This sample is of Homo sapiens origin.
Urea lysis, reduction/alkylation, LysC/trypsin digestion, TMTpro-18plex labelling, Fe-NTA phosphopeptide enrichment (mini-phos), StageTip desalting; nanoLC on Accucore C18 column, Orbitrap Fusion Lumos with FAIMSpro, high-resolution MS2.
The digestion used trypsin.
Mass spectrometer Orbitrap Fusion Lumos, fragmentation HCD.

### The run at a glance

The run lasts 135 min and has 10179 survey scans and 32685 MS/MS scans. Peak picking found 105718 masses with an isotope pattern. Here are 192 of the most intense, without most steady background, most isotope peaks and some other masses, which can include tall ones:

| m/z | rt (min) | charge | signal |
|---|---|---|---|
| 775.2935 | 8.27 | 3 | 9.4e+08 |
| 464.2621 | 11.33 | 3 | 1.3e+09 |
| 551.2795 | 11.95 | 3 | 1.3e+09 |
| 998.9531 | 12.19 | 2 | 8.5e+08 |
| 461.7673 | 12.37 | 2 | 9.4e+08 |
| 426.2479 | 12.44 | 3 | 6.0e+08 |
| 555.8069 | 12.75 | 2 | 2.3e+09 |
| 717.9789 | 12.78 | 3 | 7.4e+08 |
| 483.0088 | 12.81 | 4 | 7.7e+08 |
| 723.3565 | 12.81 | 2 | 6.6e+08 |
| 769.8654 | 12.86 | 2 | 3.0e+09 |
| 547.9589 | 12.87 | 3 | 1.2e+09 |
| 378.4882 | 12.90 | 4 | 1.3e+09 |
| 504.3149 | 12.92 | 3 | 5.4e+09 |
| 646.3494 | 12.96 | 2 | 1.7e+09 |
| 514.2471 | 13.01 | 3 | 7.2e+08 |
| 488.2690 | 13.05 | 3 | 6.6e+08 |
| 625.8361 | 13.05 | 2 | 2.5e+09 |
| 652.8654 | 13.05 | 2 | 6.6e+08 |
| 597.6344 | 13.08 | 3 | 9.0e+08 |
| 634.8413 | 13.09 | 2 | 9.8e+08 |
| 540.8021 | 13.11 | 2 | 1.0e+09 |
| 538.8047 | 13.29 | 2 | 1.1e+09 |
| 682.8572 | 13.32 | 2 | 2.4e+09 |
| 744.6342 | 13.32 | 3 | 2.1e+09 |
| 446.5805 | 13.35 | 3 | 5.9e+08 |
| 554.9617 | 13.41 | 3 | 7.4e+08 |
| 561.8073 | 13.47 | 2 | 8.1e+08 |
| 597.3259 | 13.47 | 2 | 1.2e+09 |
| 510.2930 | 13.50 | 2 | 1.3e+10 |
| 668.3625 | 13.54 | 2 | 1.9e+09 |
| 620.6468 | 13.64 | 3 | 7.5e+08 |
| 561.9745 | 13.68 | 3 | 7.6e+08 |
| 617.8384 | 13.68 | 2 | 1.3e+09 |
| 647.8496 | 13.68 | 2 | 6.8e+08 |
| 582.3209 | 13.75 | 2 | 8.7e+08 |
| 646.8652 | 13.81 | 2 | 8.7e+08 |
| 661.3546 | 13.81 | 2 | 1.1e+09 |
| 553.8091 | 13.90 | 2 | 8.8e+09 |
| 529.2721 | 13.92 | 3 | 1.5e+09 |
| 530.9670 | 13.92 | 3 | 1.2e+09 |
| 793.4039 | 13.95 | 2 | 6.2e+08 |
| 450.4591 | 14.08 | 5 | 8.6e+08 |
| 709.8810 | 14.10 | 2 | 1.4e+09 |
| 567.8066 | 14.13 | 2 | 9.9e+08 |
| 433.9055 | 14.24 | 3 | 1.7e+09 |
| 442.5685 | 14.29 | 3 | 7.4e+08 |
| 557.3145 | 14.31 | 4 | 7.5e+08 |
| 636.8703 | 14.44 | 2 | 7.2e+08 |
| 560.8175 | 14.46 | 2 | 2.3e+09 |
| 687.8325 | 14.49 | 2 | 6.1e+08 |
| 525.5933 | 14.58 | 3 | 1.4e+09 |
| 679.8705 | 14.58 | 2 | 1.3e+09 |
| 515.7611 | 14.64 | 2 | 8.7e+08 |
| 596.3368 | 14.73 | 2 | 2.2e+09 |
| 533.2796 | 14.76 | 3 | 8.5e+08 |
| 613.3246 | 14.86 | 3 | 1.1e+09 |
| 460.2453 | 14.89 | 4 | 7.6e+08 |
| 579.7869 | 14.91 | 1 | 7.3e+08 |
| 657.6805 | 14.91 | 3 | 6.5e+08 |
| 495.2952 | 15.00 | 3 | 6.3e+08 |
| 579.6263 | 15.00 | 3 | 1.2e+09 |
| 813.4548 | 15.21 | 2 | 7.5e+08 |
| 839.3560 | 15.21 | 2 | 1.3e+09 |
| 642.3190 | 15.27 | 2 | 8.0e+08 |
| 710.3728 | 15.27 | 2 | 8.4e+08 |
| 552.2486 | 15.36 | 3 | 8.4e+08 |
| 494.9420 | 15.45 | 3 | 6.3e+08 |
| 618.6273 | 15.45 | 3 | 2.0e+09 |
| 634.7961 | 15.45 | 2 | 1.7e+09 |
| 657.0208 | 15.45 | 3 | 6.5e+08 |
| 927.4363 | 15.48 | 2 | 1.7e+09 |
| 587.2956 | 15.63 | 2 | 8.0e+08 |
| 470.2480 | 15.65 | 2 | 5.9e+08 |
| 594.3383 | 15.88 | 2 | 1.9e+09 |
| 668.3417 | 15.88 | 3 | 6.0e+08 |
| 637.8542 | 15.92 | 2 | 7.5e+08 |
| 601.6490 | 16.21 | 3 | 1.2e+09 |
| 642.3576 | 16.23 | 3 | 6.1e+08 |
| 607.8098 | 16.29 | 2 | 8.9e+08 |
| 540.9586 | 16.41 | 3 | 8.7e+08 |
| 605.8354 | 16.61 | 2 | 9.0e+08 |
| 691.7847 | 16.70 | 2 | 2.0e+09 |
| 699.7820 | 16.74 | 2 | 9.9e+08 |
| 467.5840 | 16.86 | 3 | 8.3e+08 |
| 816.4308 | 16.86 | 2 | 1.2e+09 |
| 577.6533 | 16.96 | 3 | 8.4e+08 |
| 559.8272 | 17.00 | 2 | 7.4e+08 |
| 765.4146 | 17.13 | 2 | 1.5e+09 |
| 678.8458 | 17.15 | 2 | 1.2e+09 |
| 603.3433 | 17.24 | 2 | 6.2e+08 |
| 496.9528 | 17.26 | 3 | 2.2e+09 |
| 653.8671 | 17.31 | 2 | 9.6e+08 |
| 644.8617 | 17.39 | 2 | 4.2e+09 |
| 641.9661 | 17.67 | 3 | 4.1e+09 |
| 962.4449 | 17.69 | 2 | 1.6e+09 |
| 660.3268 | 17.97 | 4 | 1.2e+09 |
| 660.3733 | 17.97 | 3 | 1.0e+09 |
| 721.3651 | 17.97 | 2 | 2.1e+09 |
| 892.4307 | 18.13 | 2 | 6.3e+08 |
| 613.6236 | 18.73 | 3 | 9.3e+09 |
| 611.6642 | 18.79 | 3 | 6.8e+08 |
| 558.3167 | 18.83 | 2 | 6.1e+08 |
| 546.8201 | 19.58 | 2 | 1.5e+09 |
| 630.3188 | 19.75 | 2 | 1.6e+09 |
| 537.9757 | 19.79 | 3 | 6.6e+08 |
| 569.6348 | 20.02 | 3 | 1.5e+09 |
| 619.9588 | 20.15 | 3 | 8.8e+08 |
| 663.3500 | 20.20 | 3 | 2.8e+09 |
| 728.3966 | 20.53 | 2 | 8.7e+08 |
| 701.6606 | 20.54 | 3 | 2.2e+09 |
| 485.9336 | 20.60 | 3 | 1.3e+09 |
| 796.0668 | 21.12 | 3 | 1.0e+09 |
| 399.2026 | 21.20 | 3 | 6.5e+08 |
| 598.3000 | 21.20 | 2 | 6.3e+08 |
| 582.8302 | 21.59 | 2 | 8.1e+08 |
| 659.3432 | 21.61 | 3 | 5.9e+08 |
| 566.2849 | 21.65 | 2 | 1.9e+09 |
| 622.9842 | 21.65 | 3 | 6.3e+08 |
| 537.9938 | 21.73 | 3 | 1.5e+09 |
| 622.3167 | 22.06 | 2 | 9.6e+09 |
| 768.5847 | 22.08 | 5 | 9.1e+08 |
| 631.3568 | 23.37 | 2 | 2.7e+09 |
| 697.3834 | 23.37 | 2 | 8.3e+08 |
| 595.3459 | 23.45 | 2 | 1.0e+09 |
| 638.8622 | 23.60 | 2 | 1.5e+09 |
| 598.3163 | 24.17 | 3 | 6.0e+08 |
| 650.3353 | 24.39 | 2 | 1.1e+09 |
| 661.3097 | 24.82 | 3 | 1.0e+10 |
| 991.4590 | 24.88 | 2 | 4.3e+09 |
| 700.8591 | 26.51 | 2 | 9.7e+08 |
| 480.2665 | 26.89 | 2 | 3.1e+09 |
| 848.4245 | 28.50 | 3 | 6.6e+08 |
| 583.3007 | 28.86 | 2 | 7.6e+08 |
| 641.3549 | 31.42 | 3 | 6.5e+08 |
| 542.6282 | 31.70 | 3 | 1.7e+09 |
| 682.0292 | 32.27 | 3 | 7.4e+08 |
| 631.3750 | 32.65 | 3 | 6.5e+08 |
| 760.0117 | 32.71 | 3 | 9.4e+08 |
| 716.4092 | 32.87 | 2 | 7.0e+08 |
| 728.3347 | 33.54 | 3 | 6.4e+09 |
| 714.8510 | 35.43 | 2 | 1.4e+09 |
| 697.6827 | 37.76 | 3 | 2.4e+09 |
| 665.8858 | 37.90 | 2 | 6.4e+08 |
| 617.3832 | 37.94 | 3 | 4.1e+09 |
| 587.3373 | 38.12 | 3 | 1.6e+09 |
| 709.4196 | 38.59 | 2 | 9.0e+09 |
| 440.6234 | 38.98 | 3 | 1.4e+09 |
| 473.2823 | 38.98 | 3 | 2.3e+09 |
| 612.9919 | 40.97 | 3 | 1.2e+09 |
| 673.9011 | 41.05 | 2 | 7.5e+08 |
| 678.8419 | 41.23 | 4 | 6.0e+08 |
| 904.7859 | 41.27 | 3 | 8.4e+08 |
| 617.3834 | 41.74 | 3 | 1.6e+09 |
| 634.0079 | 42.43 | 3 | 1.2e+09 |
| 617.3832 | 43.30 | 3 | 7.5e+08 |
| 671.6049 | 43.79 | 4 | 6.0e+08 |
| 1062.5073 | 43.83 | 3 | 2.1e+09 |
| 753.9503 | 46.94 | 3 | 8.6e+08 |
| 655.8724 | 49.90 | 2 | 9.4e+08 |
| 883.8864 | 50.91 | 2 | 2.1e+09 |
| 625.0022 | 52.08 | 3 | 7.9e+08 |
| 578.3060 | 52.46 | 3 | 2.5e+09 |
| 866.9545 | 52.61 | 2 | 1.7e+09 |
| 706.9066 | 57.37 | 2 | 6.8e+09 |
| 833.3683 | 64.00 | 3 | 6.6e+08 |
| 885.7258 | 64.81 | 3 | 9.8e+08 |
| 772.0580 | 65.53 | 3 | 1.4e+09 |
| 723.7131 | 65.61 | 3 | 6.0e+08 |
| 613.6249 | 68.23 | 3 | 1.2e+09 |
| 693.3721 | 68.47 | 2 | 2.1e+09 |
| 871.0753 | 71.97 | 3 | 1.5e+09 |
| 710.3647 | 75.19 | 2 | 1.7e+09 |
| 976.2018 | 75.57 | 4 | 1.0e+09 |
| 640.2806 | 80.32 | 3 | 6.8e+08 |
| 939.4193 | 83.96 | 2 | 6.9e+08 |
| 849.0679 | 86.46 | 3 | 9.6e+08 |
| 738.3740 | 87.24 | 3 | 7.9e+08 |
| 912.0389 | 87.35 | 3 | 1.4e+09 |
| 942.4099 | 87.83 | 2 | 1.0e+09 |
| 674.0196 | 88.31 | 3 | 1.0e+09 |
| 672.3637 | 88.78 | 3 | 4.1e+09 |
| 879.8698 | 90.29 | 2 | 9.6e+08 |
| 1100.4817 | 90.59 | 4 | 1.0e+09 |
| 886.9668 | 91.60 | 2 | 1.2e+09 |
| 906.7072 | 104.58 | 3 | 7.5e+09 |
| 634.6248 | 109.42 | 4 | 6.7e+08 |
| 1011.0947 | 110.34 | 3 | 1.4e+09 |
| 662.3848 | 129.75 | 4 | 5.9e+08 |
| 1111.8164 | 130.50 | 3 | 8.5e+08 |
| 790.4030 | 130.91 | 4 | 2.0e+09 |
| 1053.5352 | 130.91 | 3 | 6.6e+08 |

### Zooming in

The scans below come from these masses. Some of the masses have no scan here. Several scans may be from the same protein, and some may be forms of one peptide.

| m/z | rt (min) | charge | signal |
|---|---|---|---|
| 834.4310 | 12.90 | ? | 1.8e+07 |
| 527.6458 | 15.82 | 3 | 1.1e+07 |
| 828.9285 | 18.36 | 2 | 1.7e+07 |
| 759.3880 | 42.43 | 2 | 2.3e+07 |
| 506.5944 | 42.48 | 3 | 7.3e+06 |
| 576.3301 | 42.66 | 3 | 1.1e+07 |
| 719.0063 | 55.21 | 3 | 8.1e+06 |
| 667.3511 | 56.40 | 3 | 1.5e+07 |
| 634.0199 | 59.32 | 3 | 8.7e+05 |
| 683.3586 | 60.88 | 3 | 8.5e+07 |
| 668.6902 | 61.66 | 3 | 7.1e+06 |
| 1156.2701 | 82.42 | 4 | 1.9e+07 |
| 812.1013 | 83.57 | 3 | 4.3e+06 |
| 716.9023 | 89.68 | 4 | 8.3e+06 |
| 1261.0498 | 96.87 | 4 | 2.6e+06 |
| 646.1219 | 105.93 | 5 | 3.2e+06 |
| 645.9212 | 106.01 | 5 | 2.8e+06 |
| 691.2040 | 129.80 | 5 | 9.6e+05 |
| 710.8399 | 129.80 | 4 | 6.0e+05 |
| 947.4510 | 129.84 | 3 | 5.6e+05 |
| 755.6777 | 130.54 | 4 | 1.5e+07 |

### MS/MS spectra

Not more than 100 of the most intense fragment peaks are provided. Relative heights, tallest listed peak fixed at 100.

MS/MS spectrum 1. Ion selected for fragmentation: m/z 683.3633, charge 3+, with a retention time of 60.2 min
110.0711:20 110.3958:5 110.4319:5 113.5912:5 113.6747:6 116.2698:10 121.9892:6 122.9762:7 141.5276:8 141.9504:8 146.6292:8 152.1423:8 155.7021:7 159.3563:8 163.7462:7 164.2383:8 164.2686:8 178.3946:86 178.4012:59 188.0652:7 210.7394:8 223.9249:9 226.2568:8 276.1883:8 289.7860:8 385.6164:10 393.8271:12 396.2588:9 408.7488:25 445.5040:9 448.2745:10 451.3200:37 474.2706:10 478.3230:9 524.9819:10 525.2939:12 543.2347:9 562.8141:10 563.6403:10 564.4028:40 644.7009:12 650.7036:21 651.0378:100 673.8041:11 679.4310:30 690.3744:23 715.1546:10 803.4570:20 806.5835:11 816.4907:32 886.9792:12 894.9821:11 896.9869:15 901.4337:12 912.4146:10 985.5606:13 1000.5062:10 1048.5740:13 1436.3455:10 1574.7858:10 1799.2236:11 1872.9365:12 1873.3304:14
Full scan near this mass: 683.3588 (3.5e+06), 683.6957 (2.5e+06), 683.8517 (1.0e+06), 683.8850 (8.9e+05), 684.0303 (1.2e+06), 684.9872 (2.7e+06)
Ions assigned: y2 (564.40), y1 (451.32), y4 (816.49), y3 (679.43), y4²⁺ (408.75), b4-H3PO4 (690.37), precursor-H3PO4³⁺ (650.70), immonium H (110.07), b5-H3PO4 (803.46), y6 (1048.57), b5 (901.43), b6 (1000.51), y5²⁺ (474.27)
Hits:
1. (+304.21)-TS(+79.97)SQLVTMHDLK(+304.21) (0.40)
2. (+304.21)-TSS(+79.97)QLVTMHDLK(+304.21) (0.35)
3. (+304.21)-T(+79.97)SSQLVTMHDLK(+304.21) (0.20)
From: General transcription factor 3C polypeptide 5 (GTF3C5, Q9Y5Q8)

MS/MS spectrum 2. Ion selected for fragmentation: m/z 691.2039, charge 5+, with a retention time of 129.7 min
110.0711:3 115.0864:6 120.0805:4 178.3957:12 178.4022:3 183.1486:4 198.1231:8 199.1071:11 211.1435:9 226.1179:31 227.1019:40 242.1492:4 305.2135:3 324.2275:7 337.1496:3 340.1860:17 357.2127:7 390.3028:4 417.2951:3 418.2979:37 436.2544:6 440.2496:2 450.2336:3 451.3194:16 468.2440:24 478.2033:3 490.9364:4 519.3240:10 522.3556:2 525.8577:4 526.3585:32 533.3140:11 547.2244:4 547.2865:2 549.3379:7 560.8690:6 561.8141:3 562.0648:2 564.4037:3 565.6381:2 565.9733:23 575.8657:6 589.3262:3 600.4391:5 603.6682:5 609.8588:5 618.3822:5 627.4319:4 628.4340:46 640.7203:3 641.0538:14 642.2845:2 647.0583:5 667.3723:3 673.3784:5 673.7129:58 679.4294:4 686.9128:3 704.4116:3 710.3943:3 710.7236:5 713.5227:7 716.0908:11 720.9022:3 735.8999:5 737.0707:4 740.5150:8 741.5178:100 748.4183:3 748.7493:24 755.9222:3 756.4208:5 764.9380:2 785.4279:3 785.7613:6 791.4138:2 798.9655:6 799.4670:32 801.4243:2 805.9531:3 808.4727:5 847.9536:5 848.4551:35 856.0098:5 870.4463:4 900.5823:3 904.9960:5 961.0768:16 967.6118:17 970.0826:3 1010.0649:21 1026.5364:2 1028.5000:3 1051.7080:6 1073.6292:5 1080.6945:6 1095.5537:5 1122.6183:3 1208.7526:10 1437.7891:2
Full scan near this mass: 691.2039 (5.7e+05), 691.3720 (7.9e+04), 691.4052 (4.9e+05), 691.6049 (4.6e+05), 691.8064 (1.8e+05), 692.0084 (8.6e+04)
Ions assigned: b4 (741.52), y12³⁺ (673.71), b3 (628.43), int(PE) (227.10), b1 (418.30), y9²⁺ (848.46), y4²⁺ (526.36), y9-H3PO4²⁺ (799.47), int(QP) (226.12), y14³⁺ (748.75), int(PELQ) (468.24), y9³⁺ (565.97), y12²⁺ (1010.06), int(LPE) (340.19), b6 (967.61), y12-H3PO4²⁺ (961.08), y1 (451.32), int(PE-CO) (199.11), b8 (1208.75), int(PL) (211.14), int(QP-CO) (198.12), a4 (713.52), int(PLL) (324.23), int(PQPLL) (549.34), int(PQPL) (436.25), y5-H3PO4²⁺ (560.87), b7 (1080.69), y4 (1051.71), y10²⁺ (905.00), y10-H3PO4²⁺ (856.01), y6-H3PO4²⁺ (618.38), y10³⁺ (603.67), y14-H3PO4²⁺ (1073.63), y7²⁺ (735.90), a3 (600.44), y5²⁺ (609.86), y7³⁺ (490.94), a1 (390.30), int(LQ) (242.15), int(PL-CO) (183.15), tag ion (305.21), y14²⁺ (1122.62), y6²⁺ (667.37), y7-H3PO4²⁺ (686.91), int(PQHD) (478.20), immonium H (110.07), y8-NH3²⁺ (791.41)
Hits:
1. (+304.21)-LPLLPELQPQPLLPQHDS(+79.97)PAK(+304.21)K(+304.21) (0.99)
From: Pantothenate kinase 1 (PANK1, Q8TE04)

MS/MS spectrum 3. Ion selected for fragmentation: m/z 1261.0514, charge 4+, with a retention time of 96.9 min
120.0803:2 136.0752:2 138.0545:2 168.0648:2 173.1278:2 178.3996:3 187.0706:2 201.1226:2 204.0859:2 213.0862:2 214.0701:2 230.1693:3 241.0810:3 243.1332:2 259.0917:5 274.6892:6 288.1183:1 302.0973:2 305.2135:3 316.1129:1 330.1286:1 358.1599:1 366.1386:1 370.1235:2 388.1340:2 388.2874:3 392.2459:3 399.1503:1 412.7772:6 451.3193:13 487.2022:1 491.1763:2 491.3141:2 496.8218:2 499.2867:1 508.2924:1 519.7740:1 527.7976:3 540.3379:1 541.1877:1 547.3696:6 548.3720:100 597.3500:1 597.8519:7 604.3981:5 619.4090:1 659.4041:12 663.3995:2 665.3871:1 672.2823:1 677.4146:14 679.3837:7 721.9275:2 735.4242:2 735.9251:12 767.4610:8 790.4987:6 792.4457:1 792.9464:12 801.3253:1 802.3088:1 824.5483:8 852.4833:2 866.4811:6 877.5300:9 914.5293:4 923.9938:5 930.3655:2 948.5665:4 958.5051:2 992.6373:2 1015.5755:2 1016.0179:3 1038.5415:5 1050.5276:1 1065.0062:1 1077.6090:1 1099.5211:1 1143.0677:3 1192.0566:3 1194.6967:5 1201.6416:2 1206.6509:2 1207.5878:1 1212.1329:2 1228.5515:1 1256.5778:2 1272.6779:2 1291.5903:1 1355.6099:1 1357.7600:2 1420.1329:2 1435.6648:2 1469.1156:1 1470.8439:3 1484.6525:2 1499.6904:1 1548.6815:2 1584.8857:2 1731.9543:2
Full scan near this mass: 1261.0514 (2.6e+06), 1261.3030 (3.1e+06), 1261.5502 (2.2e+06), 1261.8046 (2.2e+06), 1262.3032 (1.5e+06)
Ions assigned: y2 (548.37), y3 (677.41), y1 (451.32), y3-H2O (659.40), b9²⁺ (792.95), b8²⁺ (735.93), y5 (877.53), b2 (824.55), b6²⁺ (597.85), b7²⁺ (679.38), b10²⁺ (866.48), y4 (790.50), y2²⁺ (274.69), b2²⁺ (412.78), b11²⁺ (923.99), b6 (1194.70), int(EE) (259.09), y6 (948.57), b16-H3PO4²⁺ (1192.06), b8 (1470.84), tag ion (305.21), b1 (392.25), int(EE-H2O) (241.08), b13-H3PO4²⁺ (1016.02), int(LE) (243.13), b17-H3PO4²⁺ (1256.58), b4²⁺ (496.82), int(SL) (201.12), int(GED) (302.10), b4 (992.64), immonium F (120.08), int(EEE-H2O) (370.12), b9 (1584.89), y8 (1206.65), b7 (1357.76), int(EEE) (388.13), b12-H3PO4²⁺ (958.51), immonium Y (136.08), int(EG) (187.07), b10 (1731.95), int(SL-CO) (173.13), int(EEA) (330.13), b5²⁺ (540.34), b14-H3PO4²⁺ (1099.52), b20-H3PO4²⁺ (1469.12), y7 (1077.61), int(EEG) (316.11), int(EAS) (288.12), int(EDL) (358.16), int(EDLE) (487.20), b13²⁺ (1065.01)
Hits:
1. (+304.21)-SK(+304.21)PASDYLNFDS(+79.97)DS(+79.97)GQES(+79.97)EEEGAGEDLEEEASLEPK(+304.21) (0.98)
From: Probable RNA-binding protein 19 (RBM19, Q9Y4C8)

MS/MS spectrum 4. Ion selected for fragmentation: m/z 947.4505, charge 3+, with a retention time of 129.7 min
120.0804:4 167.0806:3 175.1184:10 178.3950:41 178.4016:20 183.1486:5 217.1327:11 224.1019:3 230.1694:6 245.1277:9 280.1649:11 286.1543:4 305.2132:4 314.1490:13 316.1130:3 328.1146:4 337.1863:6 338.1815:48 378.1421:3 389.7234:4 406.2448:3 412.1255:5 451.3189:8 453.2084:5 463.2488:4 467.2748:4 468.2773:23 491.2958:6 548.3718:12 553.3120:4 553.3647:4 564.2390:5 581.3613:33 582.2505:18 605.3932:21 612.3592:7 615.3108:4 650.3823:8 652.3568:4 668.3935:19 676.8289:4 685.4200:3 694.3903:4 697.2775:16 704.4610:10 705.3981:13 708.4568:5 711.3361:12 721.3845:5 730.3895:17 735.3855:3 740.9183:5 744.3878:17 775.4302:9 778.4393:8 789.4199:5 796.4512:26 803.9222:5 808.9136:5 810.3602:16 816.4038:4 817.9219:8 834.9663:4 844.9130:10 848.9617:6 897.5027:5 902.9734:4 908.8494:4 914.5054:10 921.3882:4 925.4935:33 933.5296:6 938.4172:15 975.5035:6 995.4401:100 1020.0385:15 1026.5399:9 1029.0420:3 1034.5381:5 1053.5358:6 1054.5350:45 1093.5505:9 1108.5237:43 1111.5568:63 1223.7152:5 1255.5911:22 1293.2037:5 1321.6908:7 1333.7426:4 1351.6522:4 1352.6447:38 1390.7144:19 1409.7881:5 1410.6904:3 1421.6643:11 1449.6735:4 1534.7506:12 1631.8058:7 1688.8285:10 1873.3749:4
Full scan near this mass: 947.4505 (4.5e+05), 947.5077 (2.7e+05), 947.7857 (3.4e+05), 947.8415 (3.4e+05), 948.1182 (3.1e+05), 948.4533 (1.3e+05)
Ions assigned: y8 (995.44), b7 (1111.56), y2 (338.18), b6 (1054.54), y9 (1108.52), y11 (1352.64), b5 (925.49), b2 (581.36), b4 (796.45), b1 (468.28), y10 (1255.59), b10-H3PO4 (1390.71), b3 (668.39), y4 (582.25), y6 (810.36), y5 (697.28), y7 (938.42), y13-H3PO4 (1534.75), y12-H3PO4²⁺ (711.34), int(PF-CO) (217.13), y12-H3PO4 (1421.66), y1 (175.12), y15-H3PO4 (1688.83), y15-H3PO4²⁺ (844.91), a6 (1026.54), b7-H2O (1093.55), int(PF) (245.13), b3-H2O (650.38), b4-H2O (778.44), b9 (1321.69), y14-H3PO4 (1631.81), y3 (453.21), a5 (897.50), int(S(+79.97)PF) (412.13), y4-H2O (564.24), a2 (553.36), y11²⁺ (676.83), y14-H3PO4²⁺ (816.40), tag ion (305.21), immonium F (120.08), y7-NH3 (921.39), int(PLS(+79.97)) (378.14), int(EEG) (316.11)
Hits:
1. (+304.21)-YISQEEGPLS(+79.97)PFLGQLDEDYR (0.99)
From: Zinc finger protein 318 (ZNF318, Q5VUA4)

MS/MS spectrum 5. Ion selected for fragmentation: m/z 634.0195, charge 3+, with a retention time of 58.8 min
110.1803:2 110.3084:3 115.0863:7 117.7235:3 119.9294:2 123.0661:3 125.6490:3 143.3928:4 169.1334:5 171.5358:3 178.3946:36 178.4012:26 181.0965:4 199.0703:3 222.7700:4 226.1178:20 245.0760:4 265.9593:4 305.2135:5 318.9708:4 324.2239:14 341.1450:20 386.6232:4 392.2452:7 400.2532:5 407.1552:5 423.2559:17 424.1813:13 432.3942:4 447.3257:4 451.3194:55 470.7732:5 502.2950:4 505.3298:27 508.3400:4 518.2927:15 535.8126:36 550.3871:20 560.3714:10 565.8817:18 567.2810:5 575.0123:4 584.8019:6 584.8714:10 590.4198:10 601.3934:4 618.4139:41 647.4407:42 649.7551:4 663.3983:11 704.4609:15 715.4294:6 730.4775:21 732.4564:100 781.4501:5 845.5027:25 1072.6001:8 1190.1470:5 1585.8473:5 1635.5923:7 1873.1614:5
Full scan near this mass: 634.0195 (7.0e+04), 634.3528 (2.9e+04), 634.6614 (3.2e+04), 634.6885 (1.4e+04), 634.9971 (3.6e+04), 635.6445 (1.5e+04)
Ions assigned: b4 (732.46), y1 (451.32), y3 (647.44), b3 (618.41), y7-H3PO4²⁺ (535.81), b2 (505.33), y5-H3PO4 (845.50), y4-H3PO4 (730.48), int(PQ) (226.12), y2 (550.39), int(PQD) (341.15), y5-H3PO4²⁺ (423.26), a4 (704.46), y3²⁺ (324.22), a3 (590.42), b7 (1072.60), b1 (392.25), y7²⁺ (584.80), b4-NH3 (715.43), tag ion (305.21)
Hits:
1. (+304.21)-SLLNPQDT(+79.97)PVK(+304.21) (0.99)
From: Zinc finger protein 318 (ZNF318, Q5VUA4)

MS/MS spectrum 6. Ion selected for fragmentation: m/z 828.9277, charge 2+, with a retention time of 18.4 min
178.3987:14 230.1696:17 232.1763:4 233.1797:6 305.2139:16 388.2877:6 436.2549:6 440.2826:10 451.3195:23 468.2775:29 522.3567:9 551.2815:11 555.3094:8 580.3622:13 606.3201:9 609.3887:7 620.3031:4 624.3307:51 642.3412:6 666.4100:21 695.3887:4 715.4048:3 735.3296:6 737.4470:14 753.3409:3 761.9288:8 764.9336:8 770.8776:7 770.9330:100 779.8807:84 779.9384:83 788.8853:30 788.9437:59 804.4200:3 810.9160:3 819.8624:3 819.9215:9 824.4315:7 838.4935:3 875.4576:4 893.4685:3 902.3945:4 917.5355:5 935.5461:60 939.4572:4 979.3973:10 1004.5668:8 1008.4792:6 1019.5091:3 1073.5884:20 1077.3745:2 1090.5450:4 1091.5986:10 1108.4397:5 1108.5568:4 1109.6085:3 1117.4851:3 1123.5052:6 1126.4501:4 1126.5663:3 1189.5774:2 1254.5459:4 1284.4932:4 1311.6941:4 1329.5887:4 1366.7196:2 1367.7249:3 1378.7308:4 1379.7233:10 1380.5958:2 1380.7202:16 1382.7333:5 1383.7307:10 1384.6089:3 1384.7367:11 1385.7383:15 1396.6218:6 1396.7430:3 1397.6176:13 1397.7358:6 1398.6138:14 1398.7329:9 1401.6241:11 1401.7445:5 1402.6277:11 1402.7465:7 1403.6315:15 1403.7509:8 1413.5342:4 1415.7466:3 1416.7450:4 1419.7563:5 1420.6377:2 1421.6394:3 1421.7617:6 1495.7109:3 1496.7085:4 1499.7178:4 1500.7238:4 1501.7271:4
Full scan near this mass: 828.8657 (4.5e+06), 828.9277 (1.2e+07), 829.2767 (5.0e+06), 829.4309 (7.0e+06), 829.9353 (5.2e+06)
Ions assigned: precursor-H3PO4²⁺ (779.94), y7 (935.55), b3-H3PO4 (624.33), b1 (468.28), y1 (451.32), y4 (666.41), tag ion (305.21), y5 (737.45), y9-H3PO4 (1091.60), a1 (440.28), precursor-H2O²⁺ (819.92), y2 (522.36), b2 (555.31), y8-H3PO4 (1004.57), y3 (609.39), y7-H2O (917.54), b9-H3PO4 (1108.56), b5-H2O (902.39), y6 (838.49), b8-H2O (1117.49), b6-H3PO4 (893.47), y9 (1189.58)
Hits:
1. (+304.21)-YSS(+79.97)PTAGSAK(+304.21) (0.99)
From: Retinoblastoma-like protein 1 (RBL1, P28749)

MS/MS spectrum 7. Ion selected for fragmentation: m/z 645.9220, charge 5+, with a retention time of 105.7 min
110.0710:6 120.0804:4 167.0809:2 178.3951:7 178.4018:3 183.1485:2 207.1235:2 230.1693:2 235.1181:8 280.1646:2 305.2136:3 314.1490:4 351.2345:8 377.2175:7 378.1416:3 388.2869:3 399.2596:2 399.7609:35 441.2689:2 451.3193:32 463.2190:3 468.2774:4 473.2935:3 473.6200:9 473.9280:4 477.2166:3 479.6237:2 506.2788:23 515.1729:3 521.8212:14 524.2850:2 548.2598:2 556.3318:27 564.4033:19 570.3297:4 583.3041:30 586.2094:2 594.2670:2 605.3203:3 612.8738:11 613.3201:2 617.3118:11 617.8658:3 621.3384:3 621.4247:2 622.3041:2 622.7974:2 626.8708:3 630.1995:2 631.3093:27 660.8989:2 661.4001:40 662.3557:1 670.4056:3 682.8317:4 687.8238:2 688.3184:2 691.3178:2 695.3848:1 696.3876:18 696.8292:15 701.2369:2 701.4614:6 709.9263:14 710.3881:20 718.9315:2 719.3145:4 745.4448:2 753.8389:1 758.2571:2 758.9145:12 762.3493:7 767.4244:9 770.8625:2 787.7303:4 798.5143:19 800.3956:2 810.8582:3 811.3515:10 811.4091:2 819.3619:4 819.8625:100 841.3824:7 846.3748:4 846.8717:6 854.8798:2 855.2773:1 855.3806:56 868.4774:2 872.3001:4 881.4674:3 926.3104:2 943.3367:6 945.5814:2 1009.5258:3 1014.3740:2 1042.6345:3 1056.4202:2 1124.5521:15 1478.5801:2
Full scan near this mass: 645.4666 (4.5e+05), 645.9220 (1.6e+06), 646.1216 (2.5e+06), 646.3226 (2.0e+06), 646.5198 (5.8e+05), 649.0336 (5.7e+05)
Ions assigned: b11²⁺ (819.86), b12²⁺ (855.38), y9-H3PO4²⁺ (661.40), y4²⁺ (399.76), y1 (451.32), b2 (583.30), y7-H3PO4²⁺ (556.33), b8²⁺ (631.31), y10³⁺ (506.28), y9²⁺ (710.39), y4 (798.51), y2 (564.40), b3 (696.39), b7 (1124.55), b9²⁺ (696.83), y10-H3PO4²⁺ (709.93), y6²⁺ (521.82), y10²⁺ (758.91), y8-H3PO4²⁺ (612.87), b11-NH3²⁺ (811.35), b4 (767.42), y3²⁺ (351.23), int(PH) (235.12), b10²⁺ (762.35), b12-NH3²⁺ (846.87), y3 (701.46), immonium H (110.07), b12-H2O²⁺ (846.37), y9³⁺ (473.93), int(PPLS(+79.97)PF) (719.31), immonium F (120.08), b1 (468.28), b6 (1009.53), int(PLS(+79.97)) (378.14), int(DHMM) (515.17), y7²⁺ (605.32), y6 (1042.63), b5 (881.47), tag ion (305.21), b11-H2O²⁺ (810.86), y5²⁺ (473.29), b9-NH3²⁺ (688.32), y11-H3PO4²⁺ (745.44), y5 (945.58), b8-NH3²⁺ (622.80), y13-H3PO4²⁺ (868.48), int(PH-CO) (207.12), b9-H2O²⁺ (687.82), b8-H2O²⁺ (622.30), b10-NH3²⁺ (753.84)
Hits:
1. (+304.21)-YDLANQDHMMDAPPLS(+79.97)PFPHIK(+304.21) (0.99)
From: Retinoblastoma-like protein 1 (RBL1, P28749)

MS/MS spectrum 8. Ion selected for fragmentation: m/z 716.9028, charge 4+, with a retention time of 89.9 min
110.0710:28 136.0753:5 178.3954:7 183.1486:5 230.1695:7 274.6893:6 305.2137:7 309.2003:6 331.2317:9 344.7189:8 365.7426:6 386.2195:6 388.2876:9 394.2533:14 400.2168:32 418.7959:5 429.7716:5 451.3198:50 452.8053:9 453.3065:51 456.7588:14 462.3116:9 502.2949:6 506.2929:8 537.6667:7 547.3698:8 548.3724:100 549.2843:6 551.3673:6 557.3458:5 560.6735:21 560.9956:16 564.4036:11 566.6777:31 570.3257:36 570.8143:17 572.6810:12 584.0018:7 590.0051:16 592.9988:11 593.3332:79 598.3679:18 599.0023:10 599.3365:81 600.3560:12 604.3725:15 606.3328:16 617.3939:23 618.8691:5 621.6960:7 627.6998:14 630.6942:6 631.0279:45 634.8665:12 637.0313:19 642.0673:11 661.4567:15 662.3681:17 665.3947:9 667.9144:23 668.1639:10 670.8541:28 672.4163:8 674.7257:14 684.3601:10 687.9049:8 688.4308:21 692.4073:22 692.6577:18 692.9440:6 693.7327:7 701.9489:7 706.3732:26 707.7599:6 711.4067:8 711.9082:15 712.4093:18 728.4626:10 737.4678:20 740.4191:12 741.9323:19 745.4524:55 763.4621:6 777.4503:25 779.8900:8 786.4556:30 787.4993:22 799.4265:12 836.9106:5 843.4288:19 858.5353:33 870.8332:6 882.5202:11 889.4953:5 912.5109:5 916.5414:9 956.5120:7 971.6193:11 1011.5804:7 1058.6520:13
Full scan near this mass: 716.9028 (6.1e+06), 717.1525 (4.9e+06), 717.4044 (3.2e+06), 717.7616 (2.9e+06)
Ions assigned: y2 (548.37), b11³⁺ (599.34), y5-H3PO4 (745.45), b3-H3PO4²⁺ (453.31), y1 (451.32), b10³⁺ (570.33), y6-H3PO4 (858.54), b9²⁺ (786.46), immonium H (110.07), b9-H2O²⁺ (777.45), y3-H3PO4 (617.39), precursor-H3PO4⁴⁺ (692.41), y4-H3PO4 (688.43), b9-H3PO4²⁺ (737.47), b12³⁺ (637.03), y5 (843.43), b8-H2O²⁺ (741.93), precursor-H3PO4⁴⁺ iso1 (692.66), b13³⁺ (674.73), y8-H3PO4 (1058.65), b6-H2O²⁺ (634.87), b5²⁺ (600.36), y7-H3PO4 (971.62), y15-H3PO4²⁺ (882.52), y4-H3PO4²⁺ (344.72), tag ion (305.21), b14³⁺ (693.73), y6 (956.51), b13²⁺ (1011.58), b8-H3PO4²⁺ (701.95), b3²⁺ (502.29), y3-H3PO4²⁺ (309.20), b5-H3PO4²⁺ (551.37), y2²⁺ (274.69), b11-H2O²⁺ (889.50), b2²⁺ (418.80), y6-H3PO4²⁺ (429.77)
Hits:
1. (+304.21)-VK(+304.21)S(+79.97)PVSLTAHSLIGAS(+79.97)PK(+304.21) (0.99)
From: Retinoblastoma-like protein 1 (RBL1, P28749)

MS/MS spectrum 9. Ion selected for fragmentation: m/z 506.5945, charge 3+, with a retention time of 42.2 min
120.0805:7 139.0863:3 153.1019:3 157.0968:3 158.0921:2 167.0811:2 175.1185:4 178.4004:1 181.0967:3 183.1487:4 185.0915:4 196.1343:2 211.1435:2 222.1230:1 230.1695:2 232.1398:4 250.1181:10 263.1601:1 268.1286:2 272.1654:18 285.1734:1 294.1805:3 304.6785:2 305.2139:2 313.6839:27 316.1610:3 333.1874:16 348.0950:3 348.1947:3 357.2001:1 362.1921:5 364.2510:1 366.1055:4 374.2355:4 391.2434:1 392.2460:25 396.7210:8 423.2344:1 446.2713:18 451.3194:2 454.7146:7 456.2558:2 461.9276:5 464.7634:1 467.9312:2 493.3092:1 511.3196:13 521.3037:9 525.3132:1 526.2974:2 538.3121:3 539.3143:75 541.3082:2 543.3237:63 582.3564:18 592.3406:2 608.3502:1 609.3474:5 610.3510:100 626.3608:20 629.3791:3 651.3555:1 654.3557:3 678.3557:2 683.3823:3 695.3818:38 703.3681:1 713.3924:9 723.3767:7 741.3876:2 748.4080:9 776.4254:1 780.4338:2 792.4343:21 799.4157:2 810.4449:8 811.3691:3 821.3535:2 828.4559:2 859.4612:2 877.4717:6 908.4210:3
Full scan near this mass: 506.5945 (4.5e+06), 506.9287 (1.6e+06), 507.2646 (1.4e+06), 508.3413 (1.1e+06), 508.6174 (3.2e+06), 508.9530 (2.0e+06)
Ions assigned: b3 (610.35), b2 (539.31), y5 (543.32), y6-H3PO4²⁺ (313.68), b1 (392.25), y6-H3PO4 (626.36), y4 (446.27), a3 (582.36), y5²⁺ (272.17), y3 (333.19), a2 (511.32), b2-H2O (521.30), y7-H3PO4 (713.39), y8-H3PO4 (810.44), y8²⁺ (454.71), immonium F (120.08), b6-H3PO4 (877.47), y1 (175.12), int(PST(+79.97)) (366.11), y2 (232.14), int(PL-CO) (183.15), int(PS) (185.09), int(PST(+79.97)-H2O) (348.10), y7 (811.37), int(PS-CO) (157.10), y8 (908.42), y3-NH3 (316.16), y5-NH3 (526.30), tag ion (305.21), int(PS-H2O) (167.08), int(PL) (211.14), b3-H2O (592.34), y1-NH3 (158.09), a1 (364.25), y5-H2O (525.31), y5-H2O²⁺ (263.16), b5-H2O (776.43), y7-H3PO4²⁺ (357.20)
Hits:
1. (+304.21)-SFAPST(+79.97)PLTGR (0.98)
From: Retinoblastoma-like protein 1 (RBL1, P28749)

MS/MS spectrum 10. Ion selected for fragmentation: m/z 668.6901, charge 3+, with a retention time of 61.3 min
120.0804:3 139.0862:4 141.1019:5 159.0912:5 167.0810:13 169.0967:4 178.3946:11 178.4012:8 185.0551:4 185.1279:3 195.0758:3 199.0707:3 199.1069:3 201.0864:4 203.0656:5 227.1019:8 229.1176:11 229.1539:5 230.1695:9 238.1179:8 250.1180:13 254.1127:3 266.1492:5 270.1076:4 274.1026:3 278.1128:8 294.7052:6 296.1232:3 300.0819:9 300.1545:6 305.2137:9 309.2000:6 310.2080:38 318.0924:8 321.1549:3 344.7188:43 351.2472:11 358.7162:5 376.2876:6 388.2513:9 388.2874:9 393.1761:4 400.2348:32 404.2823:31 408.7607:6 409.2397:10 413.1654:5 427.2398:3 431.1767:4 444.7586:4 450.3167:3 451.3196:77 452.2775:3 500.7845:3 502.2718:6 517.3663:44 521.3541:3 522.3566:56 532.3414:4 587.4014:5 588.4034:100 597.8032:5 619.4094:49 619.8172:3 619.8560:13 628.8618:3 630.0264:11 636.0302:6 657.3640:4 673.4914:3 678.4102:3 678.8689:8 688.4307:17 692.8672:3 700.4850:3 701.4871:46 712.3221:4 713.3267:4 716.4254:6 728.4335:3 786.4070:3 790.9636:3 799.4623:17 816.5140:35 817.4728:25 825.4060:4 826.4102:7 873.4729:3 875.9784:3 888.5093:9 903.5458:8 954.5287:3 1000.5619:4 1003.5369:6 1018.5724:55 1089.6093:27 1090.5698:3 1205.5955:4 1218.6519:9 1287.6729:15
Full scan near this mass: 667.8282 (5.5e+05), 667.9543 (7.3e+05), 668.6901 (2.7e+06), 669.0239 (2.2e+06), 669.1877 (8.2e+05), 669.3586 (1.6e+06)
Ions assigned: b3 (588.40), y1 (451.32), y2 (522.36), b7 (1018.57), y3 (619.41), b4 (701.49), b2 (517.37), y4-H3PO4²⁺ (344.72), y3²⁺ (310.21), b5 (816.51), b1 (404.28), b8 (1089.61), y5-H3PO4 (817.47), y4-H3PO4 (688.43), b10-H3PO4 (1287.67), int(ID) (229.12), y5-H3PO4²⁺ (409.24), y6-H3PO4 (888.51), int(DSD-H2O) (300.08), tag ion (305.21), b9 (1218.65), int(DSD) (318.09), b6 (903.55), precursor-H3PO4³⁺ (636.03), y7-H3PO4²⁺ (502.27), a1 (376.29), int(AID) (300.15), y7-H3PO4 (1003.54), int(DS) (203.07), int(PA-CO) (141.10), b7-H2O (1000.56), y6-H3PO4²⁺ (444.76), int(PA) (169.10), int(AE) (201.09), int(DS-H2O) (185.06), int(IDSD) (431.18), y9-H3PO4 (1205.60), int(IA) (185.13), y8-H3PO4 (1090.57), a4 (673.49), y4 (786.41), int(SDA) (274.10)
Hits:
1. (+304.21)-VIAIDSDAES(+79.97)PAK(+304.21) (0.99)
From: Retinoblastoma-like protein 1 (RBL1, P28749)

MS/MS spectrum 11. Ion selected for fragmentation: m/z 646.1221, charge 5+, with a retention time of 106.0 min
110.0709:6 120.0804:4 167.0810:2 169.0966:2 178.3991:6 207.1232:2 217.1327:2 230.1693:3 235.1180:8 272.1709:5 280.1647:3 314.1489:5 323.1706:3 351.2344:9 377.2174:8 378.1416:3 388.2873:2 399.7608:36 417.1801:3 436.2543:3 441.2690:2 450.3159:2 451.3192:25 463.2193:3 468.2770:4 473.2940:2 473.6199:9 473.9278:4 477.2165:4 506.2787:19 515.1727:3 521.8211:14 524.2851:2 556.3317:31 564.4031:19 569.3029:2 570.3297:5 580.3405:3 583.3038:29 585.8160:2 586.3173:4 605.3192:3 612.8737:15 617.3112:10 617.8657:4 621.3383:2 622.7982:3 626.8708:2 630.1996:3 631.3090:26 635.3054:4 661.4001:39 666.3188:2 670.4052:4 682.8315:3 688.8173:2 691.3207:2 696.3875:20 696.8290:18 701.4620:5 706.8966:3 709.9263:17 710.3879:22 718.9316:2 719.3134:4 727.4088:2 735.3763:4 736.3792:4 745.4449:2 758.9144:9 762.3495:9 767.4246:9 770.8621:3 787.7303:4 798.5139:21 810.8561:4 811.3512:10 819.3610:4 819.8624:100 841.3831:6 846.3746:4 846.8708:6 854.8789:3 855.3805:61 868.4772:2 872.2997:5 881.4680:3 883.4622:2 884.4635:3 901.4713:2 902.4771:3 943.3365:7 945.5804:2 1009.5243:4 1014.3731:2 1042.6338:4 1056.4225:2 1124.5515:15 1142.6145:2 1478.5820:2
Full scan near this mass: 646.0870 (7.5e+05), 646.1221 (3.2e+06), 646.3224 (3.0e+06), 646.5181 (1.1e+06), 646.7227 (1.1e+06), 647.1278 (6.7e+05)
Ions assigned: b11²⁺ (819.86), b12²⁺ (855.38), y9-H3PO4²⁺ (661.40), y4²⁺ (399.76), y7-H3PO4²⁺ (556.33), b2 (583.30), b8²⁺ (631.31), y1 (451.32), y9²⁺ (710.39), y4 (798.51), b3 (696.39), y10³⁺ (506.28), y2 (564.40), b9²⁺ (696.83), y10-H3PO4²⁺ (709.93), b7 (1124.55), y8-H3PO4²⁺ (612.87), y6²⁺ (521.82), b11-NH3²⁺ (811.35), b4 (767.42), b10²⁺ (762.35), y10²⁺ (758.91), y3²⁺ (351.23), int(PH) (235.12), immonium H (110.07), b12-NH3²⁺ (846.87), y3 (701.46), b12-H2O²⁺ (846.37), y6 (1042.63), b6 (1009.52), b11-H2O²⁺ (810.86), b1 (468.28), int(PPLS(+79.97)PF) (719.31), y9³⁺ (473.93), immonium F (120.08), b5 (881.47), int(PLS(+79.97)) (378.14), y7²⁺ (605.32), int(DHMM) (515.17), b8-NH3²⁺ (622.80), int(PH-CO) (207.12), y13-H3PO4²⁺ (868.48), y5 (945.58), int(AP) (169.10), y11-H3PO4²⁺ (745.44), y5²⁺ (473.29)
Hits:
1. (+304.21)-YDLANQDHMMDAPPLS(+79.97)PFPHIK(+304.21) with an M+1 precursor (0.99)
From: Retinoblastoma-like protein 1 (RBL1, P28749)

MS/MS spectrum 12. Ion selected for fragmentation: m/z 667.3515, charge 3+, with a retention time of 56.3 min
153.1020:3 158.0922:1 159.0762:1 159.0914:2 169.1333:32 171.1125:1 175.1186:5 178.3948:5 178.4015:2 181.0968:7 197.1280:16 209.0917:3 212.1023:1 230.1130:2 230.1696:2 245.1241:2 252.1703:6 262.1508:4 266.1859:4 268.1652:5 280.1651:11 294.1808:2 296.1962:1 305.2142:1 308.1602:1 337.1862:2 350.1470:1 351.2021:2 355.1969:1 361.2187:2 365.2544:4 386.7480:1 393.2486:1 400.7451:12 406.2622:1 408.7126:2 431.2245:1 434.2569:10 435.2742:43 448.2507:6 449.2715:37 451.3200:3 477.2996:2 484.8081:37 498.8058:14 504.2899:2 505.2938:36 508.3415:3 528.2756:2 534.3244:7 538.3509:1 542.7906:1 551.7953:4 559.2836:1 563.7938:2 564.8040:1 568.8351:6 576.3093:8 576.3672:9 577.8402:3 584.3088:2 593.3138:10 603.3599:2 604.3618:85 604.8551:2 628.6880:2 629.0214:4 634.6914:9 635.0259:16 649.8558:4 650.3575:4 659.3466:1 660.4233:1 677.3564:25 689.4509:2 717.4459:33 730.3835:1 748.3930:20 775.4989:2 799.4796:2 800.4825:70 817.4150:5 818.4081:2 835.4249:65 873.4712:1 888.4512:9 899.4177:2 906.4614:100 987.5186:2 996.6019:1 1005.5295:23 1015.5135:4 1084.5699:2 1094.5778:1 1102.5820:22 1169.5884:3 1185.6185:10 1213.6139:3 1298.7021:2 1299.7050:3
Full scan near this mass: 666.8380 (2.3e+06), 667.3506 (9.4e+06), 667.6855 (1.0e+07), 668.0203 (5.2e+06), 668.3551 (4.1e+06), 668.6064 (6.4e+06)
Ions assigned: y9 (906.46), b3 (604.36), b5-H3PO4 (800.48), y8 (835.42), b2 (505.29), b4 (717.45), int(PV-CO) (169.13), y6 (677.36), y10 (1005.53), y11 (1102.58), y7 (748.39), precursor-H3PO4³⁺ iso1 (635.03), int(PV) (197.13), b1 (434.26), y12-H3PO4²⁺ (593.31), y12-H3PO4 (1185.62), precursor-H3PO4³⁺ (634.69), y9-H2O (888.45), a3 (576.37), y5 (576.31), y4 (448.25), int(PVA) (268.17), y1 (175.12), y8-H2O (817.42), y2 (262.15), y11²⁺ (551.80), y13-H3PO4²⁺ iso1 (650.36), y13-H3PO4²⁺ (649.86), y13-H3PO4 iso1 (1299.71), a4 (689.45), y3 (361.22), y10-H2O (987.52), a2 (477.30), y2-NH3 (245.12), int(TQ) (230.11), y11-H2O (1084.57), y13-H3PO4 (1298.70), y6-H2O (659.35), b7-H3PO4 (996.60), int(TQ-H2O) (212.10), y7-H2O (730.38), y11-H2O²⁺ (542.79), a1 (406.26), int(PVAS) (355.20), int(AV) (171.11), tag ion (305.21), y4-NH3 (431.22), y1-NH3 (158.09), int(AS) (159.08), y5-NH3 (559.28), b7 (1094.58)
Hits:
1. (+304.21)-EAVIT(+79.97)PVASATQSVSR (0.99)
From: Retinoblastoma-like protein 1 (RBL1, P28749)

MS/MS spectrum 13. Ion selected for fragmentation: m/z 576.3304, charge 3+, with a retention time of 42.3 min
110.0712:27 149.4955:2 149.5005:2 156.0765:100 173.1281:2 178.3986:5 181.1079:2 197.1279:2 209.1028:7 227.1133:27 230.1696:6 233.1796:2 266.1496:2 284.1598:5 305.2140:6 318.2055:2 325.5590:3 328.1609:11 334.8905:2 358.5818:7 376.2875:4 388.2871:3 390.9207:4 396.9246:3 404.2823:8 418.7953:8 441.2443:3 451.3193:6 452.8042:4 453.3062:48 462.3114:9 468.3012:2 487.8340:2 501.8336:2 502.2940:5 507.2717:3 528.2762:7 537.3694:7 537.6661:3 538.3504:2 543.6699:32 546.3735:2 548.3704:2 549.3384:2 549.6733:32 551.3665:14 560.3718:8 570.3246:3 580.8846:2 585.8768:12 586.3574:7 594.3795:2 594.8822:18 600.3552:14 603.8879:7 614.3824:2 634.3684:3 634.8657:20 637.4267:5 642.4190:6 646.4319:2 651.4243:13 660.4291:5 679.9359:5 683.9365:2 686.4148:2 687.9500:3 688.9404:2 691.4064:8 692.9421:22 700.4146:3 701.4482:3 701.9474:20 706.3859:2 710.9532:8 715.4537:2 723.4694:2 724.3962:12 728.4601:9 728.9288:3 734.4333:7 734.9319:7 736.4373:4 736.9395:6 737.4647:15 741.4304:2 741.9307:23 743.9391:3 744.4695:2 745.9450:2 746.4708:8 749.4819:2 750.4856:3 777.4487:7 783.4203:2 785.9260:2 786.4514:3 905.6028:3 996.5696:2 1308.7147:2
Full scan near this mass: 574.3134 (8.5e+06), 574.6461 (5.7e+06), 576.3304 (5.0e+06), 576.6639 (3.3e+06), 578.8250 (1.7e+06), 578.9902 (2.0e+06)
Relative to scan 8, this peptide measures about 1137.61 Da lighter. Shared peaks include scan 8's b2²⁺, b3²⁺, b5²⁺ and b9²⁺.
Ions assigned: y1 (156.08), b3-H3PO4²⁺ (453.31), precursor-H3PO4³⁺ (543.67), y2 (227.11), immonium H (110.07), b8-H2O²⁺ (741.93), b8-H3PO4²⁺ (701.95), b6-H2O²⁺ (634.87), b6-H3PO4²⁺ (594.88), b9-H3PO4²⁺ (737.46), b5-H3PO4²⁺ (551.37), b5²⁺ (600.36), b7-H3PO4²⁺ (651.42), y7 (724.40), y3 (328.16), b1 (404.28), b7-H2O²⁺ (691.41), b2²⁺ (418.80), y5 (528.28), b9-H2O²⁺ (777.45), y2-H2O (209.10), tag ion (305.21), int(PVS) (284.16), b3²⁺ (502.29), a1 (376.29), b9²⁺ (786.45), precursor-H2O³⁺ (570.32), y4 (441.24), b3-H3PO4 (905.60), b7²⁺ (700.41), int(PV) (197.13), int(PVS-H2O) (266.15), y7-H2O (706.39), b4-H3PO4²⁺ (501.83)
Hits:
1. (+304.21)-VK(+304.21)S(+79.97)PVSLTAH (0.99)
From: Retinoblastoma-like protein 1 (RBL1, P28749)

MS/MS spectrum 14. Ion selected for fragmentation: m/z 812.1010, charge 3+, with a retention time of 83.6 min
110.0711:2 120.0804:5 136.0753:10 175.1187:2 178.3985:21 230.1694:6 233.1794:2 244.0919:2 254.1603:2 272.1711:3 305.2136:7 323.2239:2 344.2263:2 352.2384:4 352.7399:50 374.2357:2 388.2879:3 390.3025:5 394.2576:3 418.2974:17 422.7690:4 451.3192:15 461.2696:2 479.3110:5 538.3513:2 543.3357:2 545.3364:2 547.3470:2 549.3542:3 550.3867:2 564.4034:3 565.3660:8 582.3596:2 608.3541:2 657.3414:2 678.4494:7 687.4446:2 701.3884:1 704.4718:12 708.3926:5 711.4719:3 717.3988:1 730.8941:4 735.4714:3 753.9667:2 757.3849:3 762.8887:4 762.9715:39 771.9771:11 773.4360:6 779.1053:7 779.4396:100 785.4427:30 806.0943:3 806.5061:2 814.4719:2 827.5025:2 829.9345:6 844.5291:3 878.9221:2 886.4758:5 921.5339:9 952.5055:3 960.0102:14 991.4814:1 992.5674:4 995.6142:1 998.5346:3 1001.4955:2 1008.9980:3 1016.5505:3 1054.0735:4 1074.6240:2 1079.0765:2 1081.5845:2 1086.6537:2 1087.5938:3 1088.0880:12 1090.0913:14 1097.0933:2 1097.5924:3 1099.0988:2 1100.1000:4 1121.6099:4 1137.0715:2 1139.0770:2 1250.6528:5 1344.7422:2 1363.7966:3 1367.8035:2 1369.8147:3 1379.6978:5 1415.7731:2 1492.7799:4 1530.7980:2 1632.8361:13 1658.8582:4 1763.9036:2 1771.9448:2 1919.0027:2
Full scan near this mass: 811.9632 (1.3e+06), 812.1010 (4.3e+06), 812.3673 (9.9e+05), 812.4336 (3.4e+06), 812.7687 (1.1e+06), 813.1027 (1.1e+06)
Ions assigned: precursor-H3PO4³⁺ (779.44), y3²⁺ (352.74), b1 (418.30), y1 (451.32), y15-H3PO4²⁺ (960.01), b13-H3PO4 (1632.84), y3 (704.47), b6 (921.53), b2 (565.37), tag ion (305.21), b3 (678.45), y13-H3PO4²⁺ (829.93), immonium F (120.08), b10 (1379.70), y10-H3PO4²⁺ (708.39), y14-H3PO4²⁺ (886.48), a1 (390.30), y6-H3PO4²⁺ (479.31), b9 (1250.65), y13-H3PO4 (1658.86), b8 (1121.61), b11 (1492.78), b7 (992.57), y5-H3PO4²⁺ (422.77), y15²⁺ (1009.00), b4 (735.47), y5-H3PO4 (844.53), precursor-H2O³⁺ (806.09), y4-H3PO4²⁺ (394.26), y10²⁺ (757.38), b5 (806.51), int(PR) (254.16), y8-H3PO4²⁺ (608.35), y10-H3PO4 (1415.77), y15-H3PO4 (1919.00), y3-NH3 (687.44), y3-NH3²⁺ (344.23), y9-H3PO4 (1344.74), y13²⁺ (878.92), y14-H3PO4 (1771.94), y11-H3PO4 (1530.80), y8²⁺ (657.34), y7-H3PO4 (1086.65), int(GAD) (244.09)
Hits:
1. (+304.21)-IFLGADAEEEIGT(+79.97)PRK(+304.21) (0.99)
From: Retinoblastoma-like protein 1 (RBL1, P28749)

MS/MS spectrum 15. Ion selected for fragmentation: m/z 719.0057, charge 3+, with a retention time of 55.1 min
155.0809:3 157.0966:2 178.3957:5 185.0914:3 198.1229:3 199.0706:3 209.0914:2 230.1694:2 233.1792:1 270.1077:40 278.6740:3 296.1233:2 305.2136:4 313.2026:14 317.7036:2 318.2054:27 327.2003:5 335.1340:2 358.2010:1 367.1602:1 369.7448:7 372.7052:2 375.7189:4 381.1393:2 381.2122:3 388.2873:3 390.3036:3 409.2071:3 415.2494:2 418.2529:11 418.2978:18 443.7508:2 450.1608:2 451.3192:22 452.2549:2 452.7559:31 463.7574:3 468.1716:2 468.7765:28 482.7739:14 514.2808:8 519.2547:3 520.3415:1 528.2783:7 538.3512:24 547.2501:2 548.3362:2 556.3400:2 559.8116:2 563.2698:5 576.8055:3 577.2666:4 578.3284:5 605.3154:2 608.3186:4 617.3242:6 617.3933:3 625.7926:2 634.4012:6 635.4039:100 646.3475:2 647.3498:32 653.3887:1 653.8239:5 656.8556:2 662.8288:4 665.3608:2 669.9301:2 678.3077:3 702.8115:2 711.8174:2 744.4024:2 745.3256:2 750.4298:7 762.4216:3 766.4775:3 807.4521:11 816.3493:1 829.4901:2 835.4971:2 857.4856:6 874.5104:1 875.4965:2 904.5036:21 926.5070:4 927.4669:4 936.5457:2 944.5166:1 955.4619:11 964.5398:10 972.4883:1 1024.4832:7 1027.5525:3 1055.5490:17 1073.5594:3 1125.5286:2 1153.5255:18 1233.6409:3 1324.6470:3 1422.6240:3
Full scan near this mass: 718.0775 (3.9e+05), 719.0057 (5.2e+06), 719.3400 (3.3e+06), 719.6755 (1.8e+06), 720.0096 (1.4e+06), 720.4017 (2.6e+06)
Ions assigned: y3 (635.40), int(PGD) (270.11), b3-H3PO4 (647.35), y6²⁺ (452.76), y3²⁺ (318.21), y2 (538.35), y1 (451.32), y6 (904.50), b7-H3PO4 (1153.53), b1 (418.30), b5 (955.46), y5 (807.45), y4 (750.43), b6-H3PO4 (1024.48), b5-H3PO4 (857.49), b2 (578.33), a5 (927.47), y4²⁺ (375.72), tag ion (305.21), int(PG) (155.08), b10-H3PO4 (1422.62), int(PS) (185.09), a1 (390.30), y3-H2O (617.39), b3 (745.33), y6-H2O²⁺ (443.75), b4-H3PO4 (744.40), y10-H3PO4²⁺ (656.86), int(PS-CO) (157.10), int(PGDP) (367.16), y2-H2O (520.34)
Hits:
1. (+304.21)-LC(+57.02)S(+79.97)PLS(+79.97)EPGDPSK(+304.21) (0.99)
From: Zinc finger protein 318 (ZNF318, Q5VUA4)

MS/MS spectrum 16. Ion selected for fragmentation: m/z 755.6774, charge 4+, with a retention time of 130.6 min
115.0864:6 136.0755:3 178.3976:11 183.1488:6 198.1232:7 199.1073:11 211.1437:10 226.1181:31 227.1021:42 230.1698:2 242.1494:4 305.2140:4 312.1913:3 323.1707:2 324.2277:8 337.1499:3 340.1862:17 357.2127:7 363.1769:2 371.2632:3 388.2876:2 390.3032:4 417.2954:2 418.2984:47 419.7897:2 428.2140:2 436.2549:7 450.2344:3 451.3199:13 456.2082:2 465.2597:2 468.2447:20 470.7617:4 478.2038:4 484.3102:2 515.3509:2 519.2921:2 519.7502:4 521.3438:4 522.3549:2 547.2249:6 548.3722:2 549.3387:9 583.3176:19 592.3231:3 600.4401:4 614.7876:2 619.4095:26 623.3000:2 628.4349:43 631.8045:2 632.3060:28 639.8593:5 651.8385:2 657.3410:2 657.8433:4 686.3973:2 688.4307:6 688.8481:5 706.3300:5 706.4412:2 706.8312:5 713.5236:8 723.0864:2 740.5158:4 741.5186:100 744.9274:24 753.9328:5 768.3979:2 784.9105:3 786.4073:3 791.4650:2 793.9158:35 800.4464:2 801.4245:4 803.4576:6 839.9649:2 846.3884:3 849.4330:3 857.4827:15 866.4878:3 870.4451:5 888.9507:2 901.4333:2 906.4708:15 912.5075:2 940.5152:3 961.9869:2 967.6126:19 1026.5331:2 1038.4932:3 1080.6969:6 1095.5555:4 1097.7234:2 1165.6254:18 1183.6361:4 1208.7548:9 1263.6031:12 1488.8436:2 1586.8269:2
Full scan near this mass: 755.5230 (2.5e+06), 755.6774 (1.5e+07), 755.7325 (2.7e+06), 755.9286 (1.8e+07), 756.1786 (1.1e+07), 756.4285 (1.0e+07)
Against scan 2, the neutral mass is about 432.30 Da lighter. Shared peaks include scan 2's b1, b3, b4, b6, b7, b8 and y1. Moved by the same mass, divided by the ion's charge: that scan's y4 to 619.41 (y3 here), y7²⁺ to 519.75 (y6²⁺ here), y9²⁺ to 632.31 (y8²⁺ here), y10²⁺ to 688.85 (y9²⁺ here), y12²⁺ to 793.92 (y11²⁺ here).
Ions assigned: b4 (741.52), b1 (418.30), b3 (628.43), int(PE) (227.10), y11²⁺ (793.92), int(QP) (226.12), y8²⁺ (632.31), y3 (619.41), y11-H3PO4²⁺ (744.93), int(PELQ) (468.24), b6 (967.61), y8-H3PO4²⁺ (583.32), y8-H3PO4 (1165.63), int(LPE) (340.19), y13²⁺ (906.47), y13-H3PO4²⁺ (857.48), y1 (451.32), y8 (1263.60), int(PE-CO) (199.11), int(PL) (211.14), int(PQPLL) (549.34), b8 (1208.75), int(PLL) (324.23), a4 (713.52), int(PQPL) (436.25), int(QP-CO) (198.12), b7 (1080.70), y4-H3PO4 (688.43), int(PL-CO) (183.15), y5-H3PO4 (803.46), y9²⁺ (688.85), y9-H3PO4²⁺ (639.86), a1 (390.30), int(PQHD) (478.20), a3 (600.44), y6²⁺ (519.75), int(LQ) (242.15), tag ion (305.21), y6-H3PO4²⁺ (470.76), y4 (786.41), y6-H3PO4 (940.52), y6 (1038.49), y11-H2O²⁺ (784.91), y12-NH3²⁺ (849.43), y2 (522.35), int(PLLPQH) (686.40), b2 (515.35), y11-H3PO4 (1488.84), int(PQH) (363.18), y5 (901.43), y11 (1586.83), y14-NH3²⁺ (961.99), y8-H2O²⁺ (623.30), y4-H2O (768.40), int(PQP) (323.17)
Hits:
1. (+304.21)-LPLLPELQPQPLLPQHDS(+79.97)PAK(+304.21) (0.99)
From: Pantothenate kinase 1 (PANK1, Q8TE04)

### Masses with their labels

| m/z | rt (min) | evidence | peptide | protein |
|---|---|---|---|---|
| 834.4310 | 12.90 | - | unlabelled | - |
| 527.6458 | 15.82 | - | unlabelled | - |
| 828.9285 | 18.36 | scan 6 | (+304.21)-YSS(+79.97)PTAGSAK(+304.21) | RBL1 |
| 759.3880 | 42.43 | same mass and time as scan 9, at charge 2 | (+304.21)-SFAPST(+79.97)PLTGR | RBL1 |
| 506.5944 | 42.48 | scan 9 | (+304.21)-SFAPST(+79.97)PLTGR | RBL1 |
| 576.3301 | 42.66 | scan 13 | (+304.21)-VK(+304.21)S(+79.97)PVSLTAH | RBL1 |
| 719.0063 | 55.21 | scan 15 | (+304.21)-LC(+57.02)S(+79.97)PLS(+79.97)EPGDPSK(+304.21) | ZNF318 |
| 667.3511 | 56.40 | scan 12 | (+304.21)-EAVIT(+79.97)PVASATQSVSR | RBL1 |
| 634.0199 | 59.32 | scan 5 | (+304.21)-SLLNPQDT(+79.97)PVK(+304.21) | ZNF318 |
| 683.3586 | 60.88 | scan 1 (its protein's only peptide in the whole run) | (+304.21)-TS(+79.97)SQLVTMHDLK(+304.21) (site uncertain) | GTF3C5 (rests on one peptide) |
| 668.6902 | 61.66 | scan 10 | (+304.21)-VIAIDSDAES(+79.97)PAK(+304.21) | RBL1 |
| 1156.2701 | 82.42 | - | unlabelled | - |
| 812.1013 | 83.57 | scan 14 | (+304.21)-IFLGADAEEEIGT(+79.97)PRK(+304.21) | RBL1 |
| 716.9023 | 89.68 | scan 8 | (+304.21)-VK(+304.21)S(+79.97)PVSLTAHSLIGAS(+79.97)PK(+304.21) | RBL1 |
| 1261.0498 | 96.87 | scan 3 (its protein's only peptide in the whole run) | (+304.21)-SK(+304.21)PASDYLNFDS(+79.97)DS(+79.97)GQES(+79.97)EEEGAGEDLEEEASLEPK(+304.21) | RBM19 (rests on one peptide) |
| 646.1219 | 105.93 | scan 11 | (+304.21)-YDLANQDHMMDAPPLS(+79.97)PFPHIK(+304.21) with an M+1 precursor | RBL1 |
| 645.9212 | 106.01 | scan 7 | (+304.21)-YDLANQDHMMDAPPLS(+79.97)PFPHIK(+304.21) | RBL1 |
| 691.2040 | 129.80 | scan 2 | (+304.21)-LPLLPELQPQPLLPQHDS(+79.97)PAK(+304.21)K(+304.21) | PANK1 |
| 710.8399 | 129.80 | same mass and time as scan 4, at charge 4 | (+304.21)-YISQEEGPLS(+79.97)PFLGQLDEDYR | ZNF318 |
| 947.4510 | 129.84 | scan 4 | (+304.21)-YISQEEGPLS(+79.97)PFLGQLDEDYR | ZNF318 |
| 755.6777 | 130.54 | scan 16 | (+304.21)-LPLLPELQPQPLLPQHDS(+79.97)PAK(+304.21) | PANK1 |

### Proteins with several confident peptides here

- Scans 2 and 16: 2 peptides of Pantothenate kinase 1 (PANK1, Q8TE04). These scans cover residues 198-219 of its 598 residues.
- Scans 4, 5 and 15: 3 peptides of Zinc finger protein 318 (ZNF318, Q5VUA4). These scans cover residues 205-225, 1876-1886 and 2187-2199 of its 2279 residues.
- Scans 6, 7, 8, 9, 10, 11, 12, 13 and 14: 8 peptides of Retinoblastoma-like protein 1 (RBL1, P28749). These scans cover residues 320-335, 364-374, 381-396, 648-657, 747-764, 949-970 and 1032-1044 of its 1068 residues.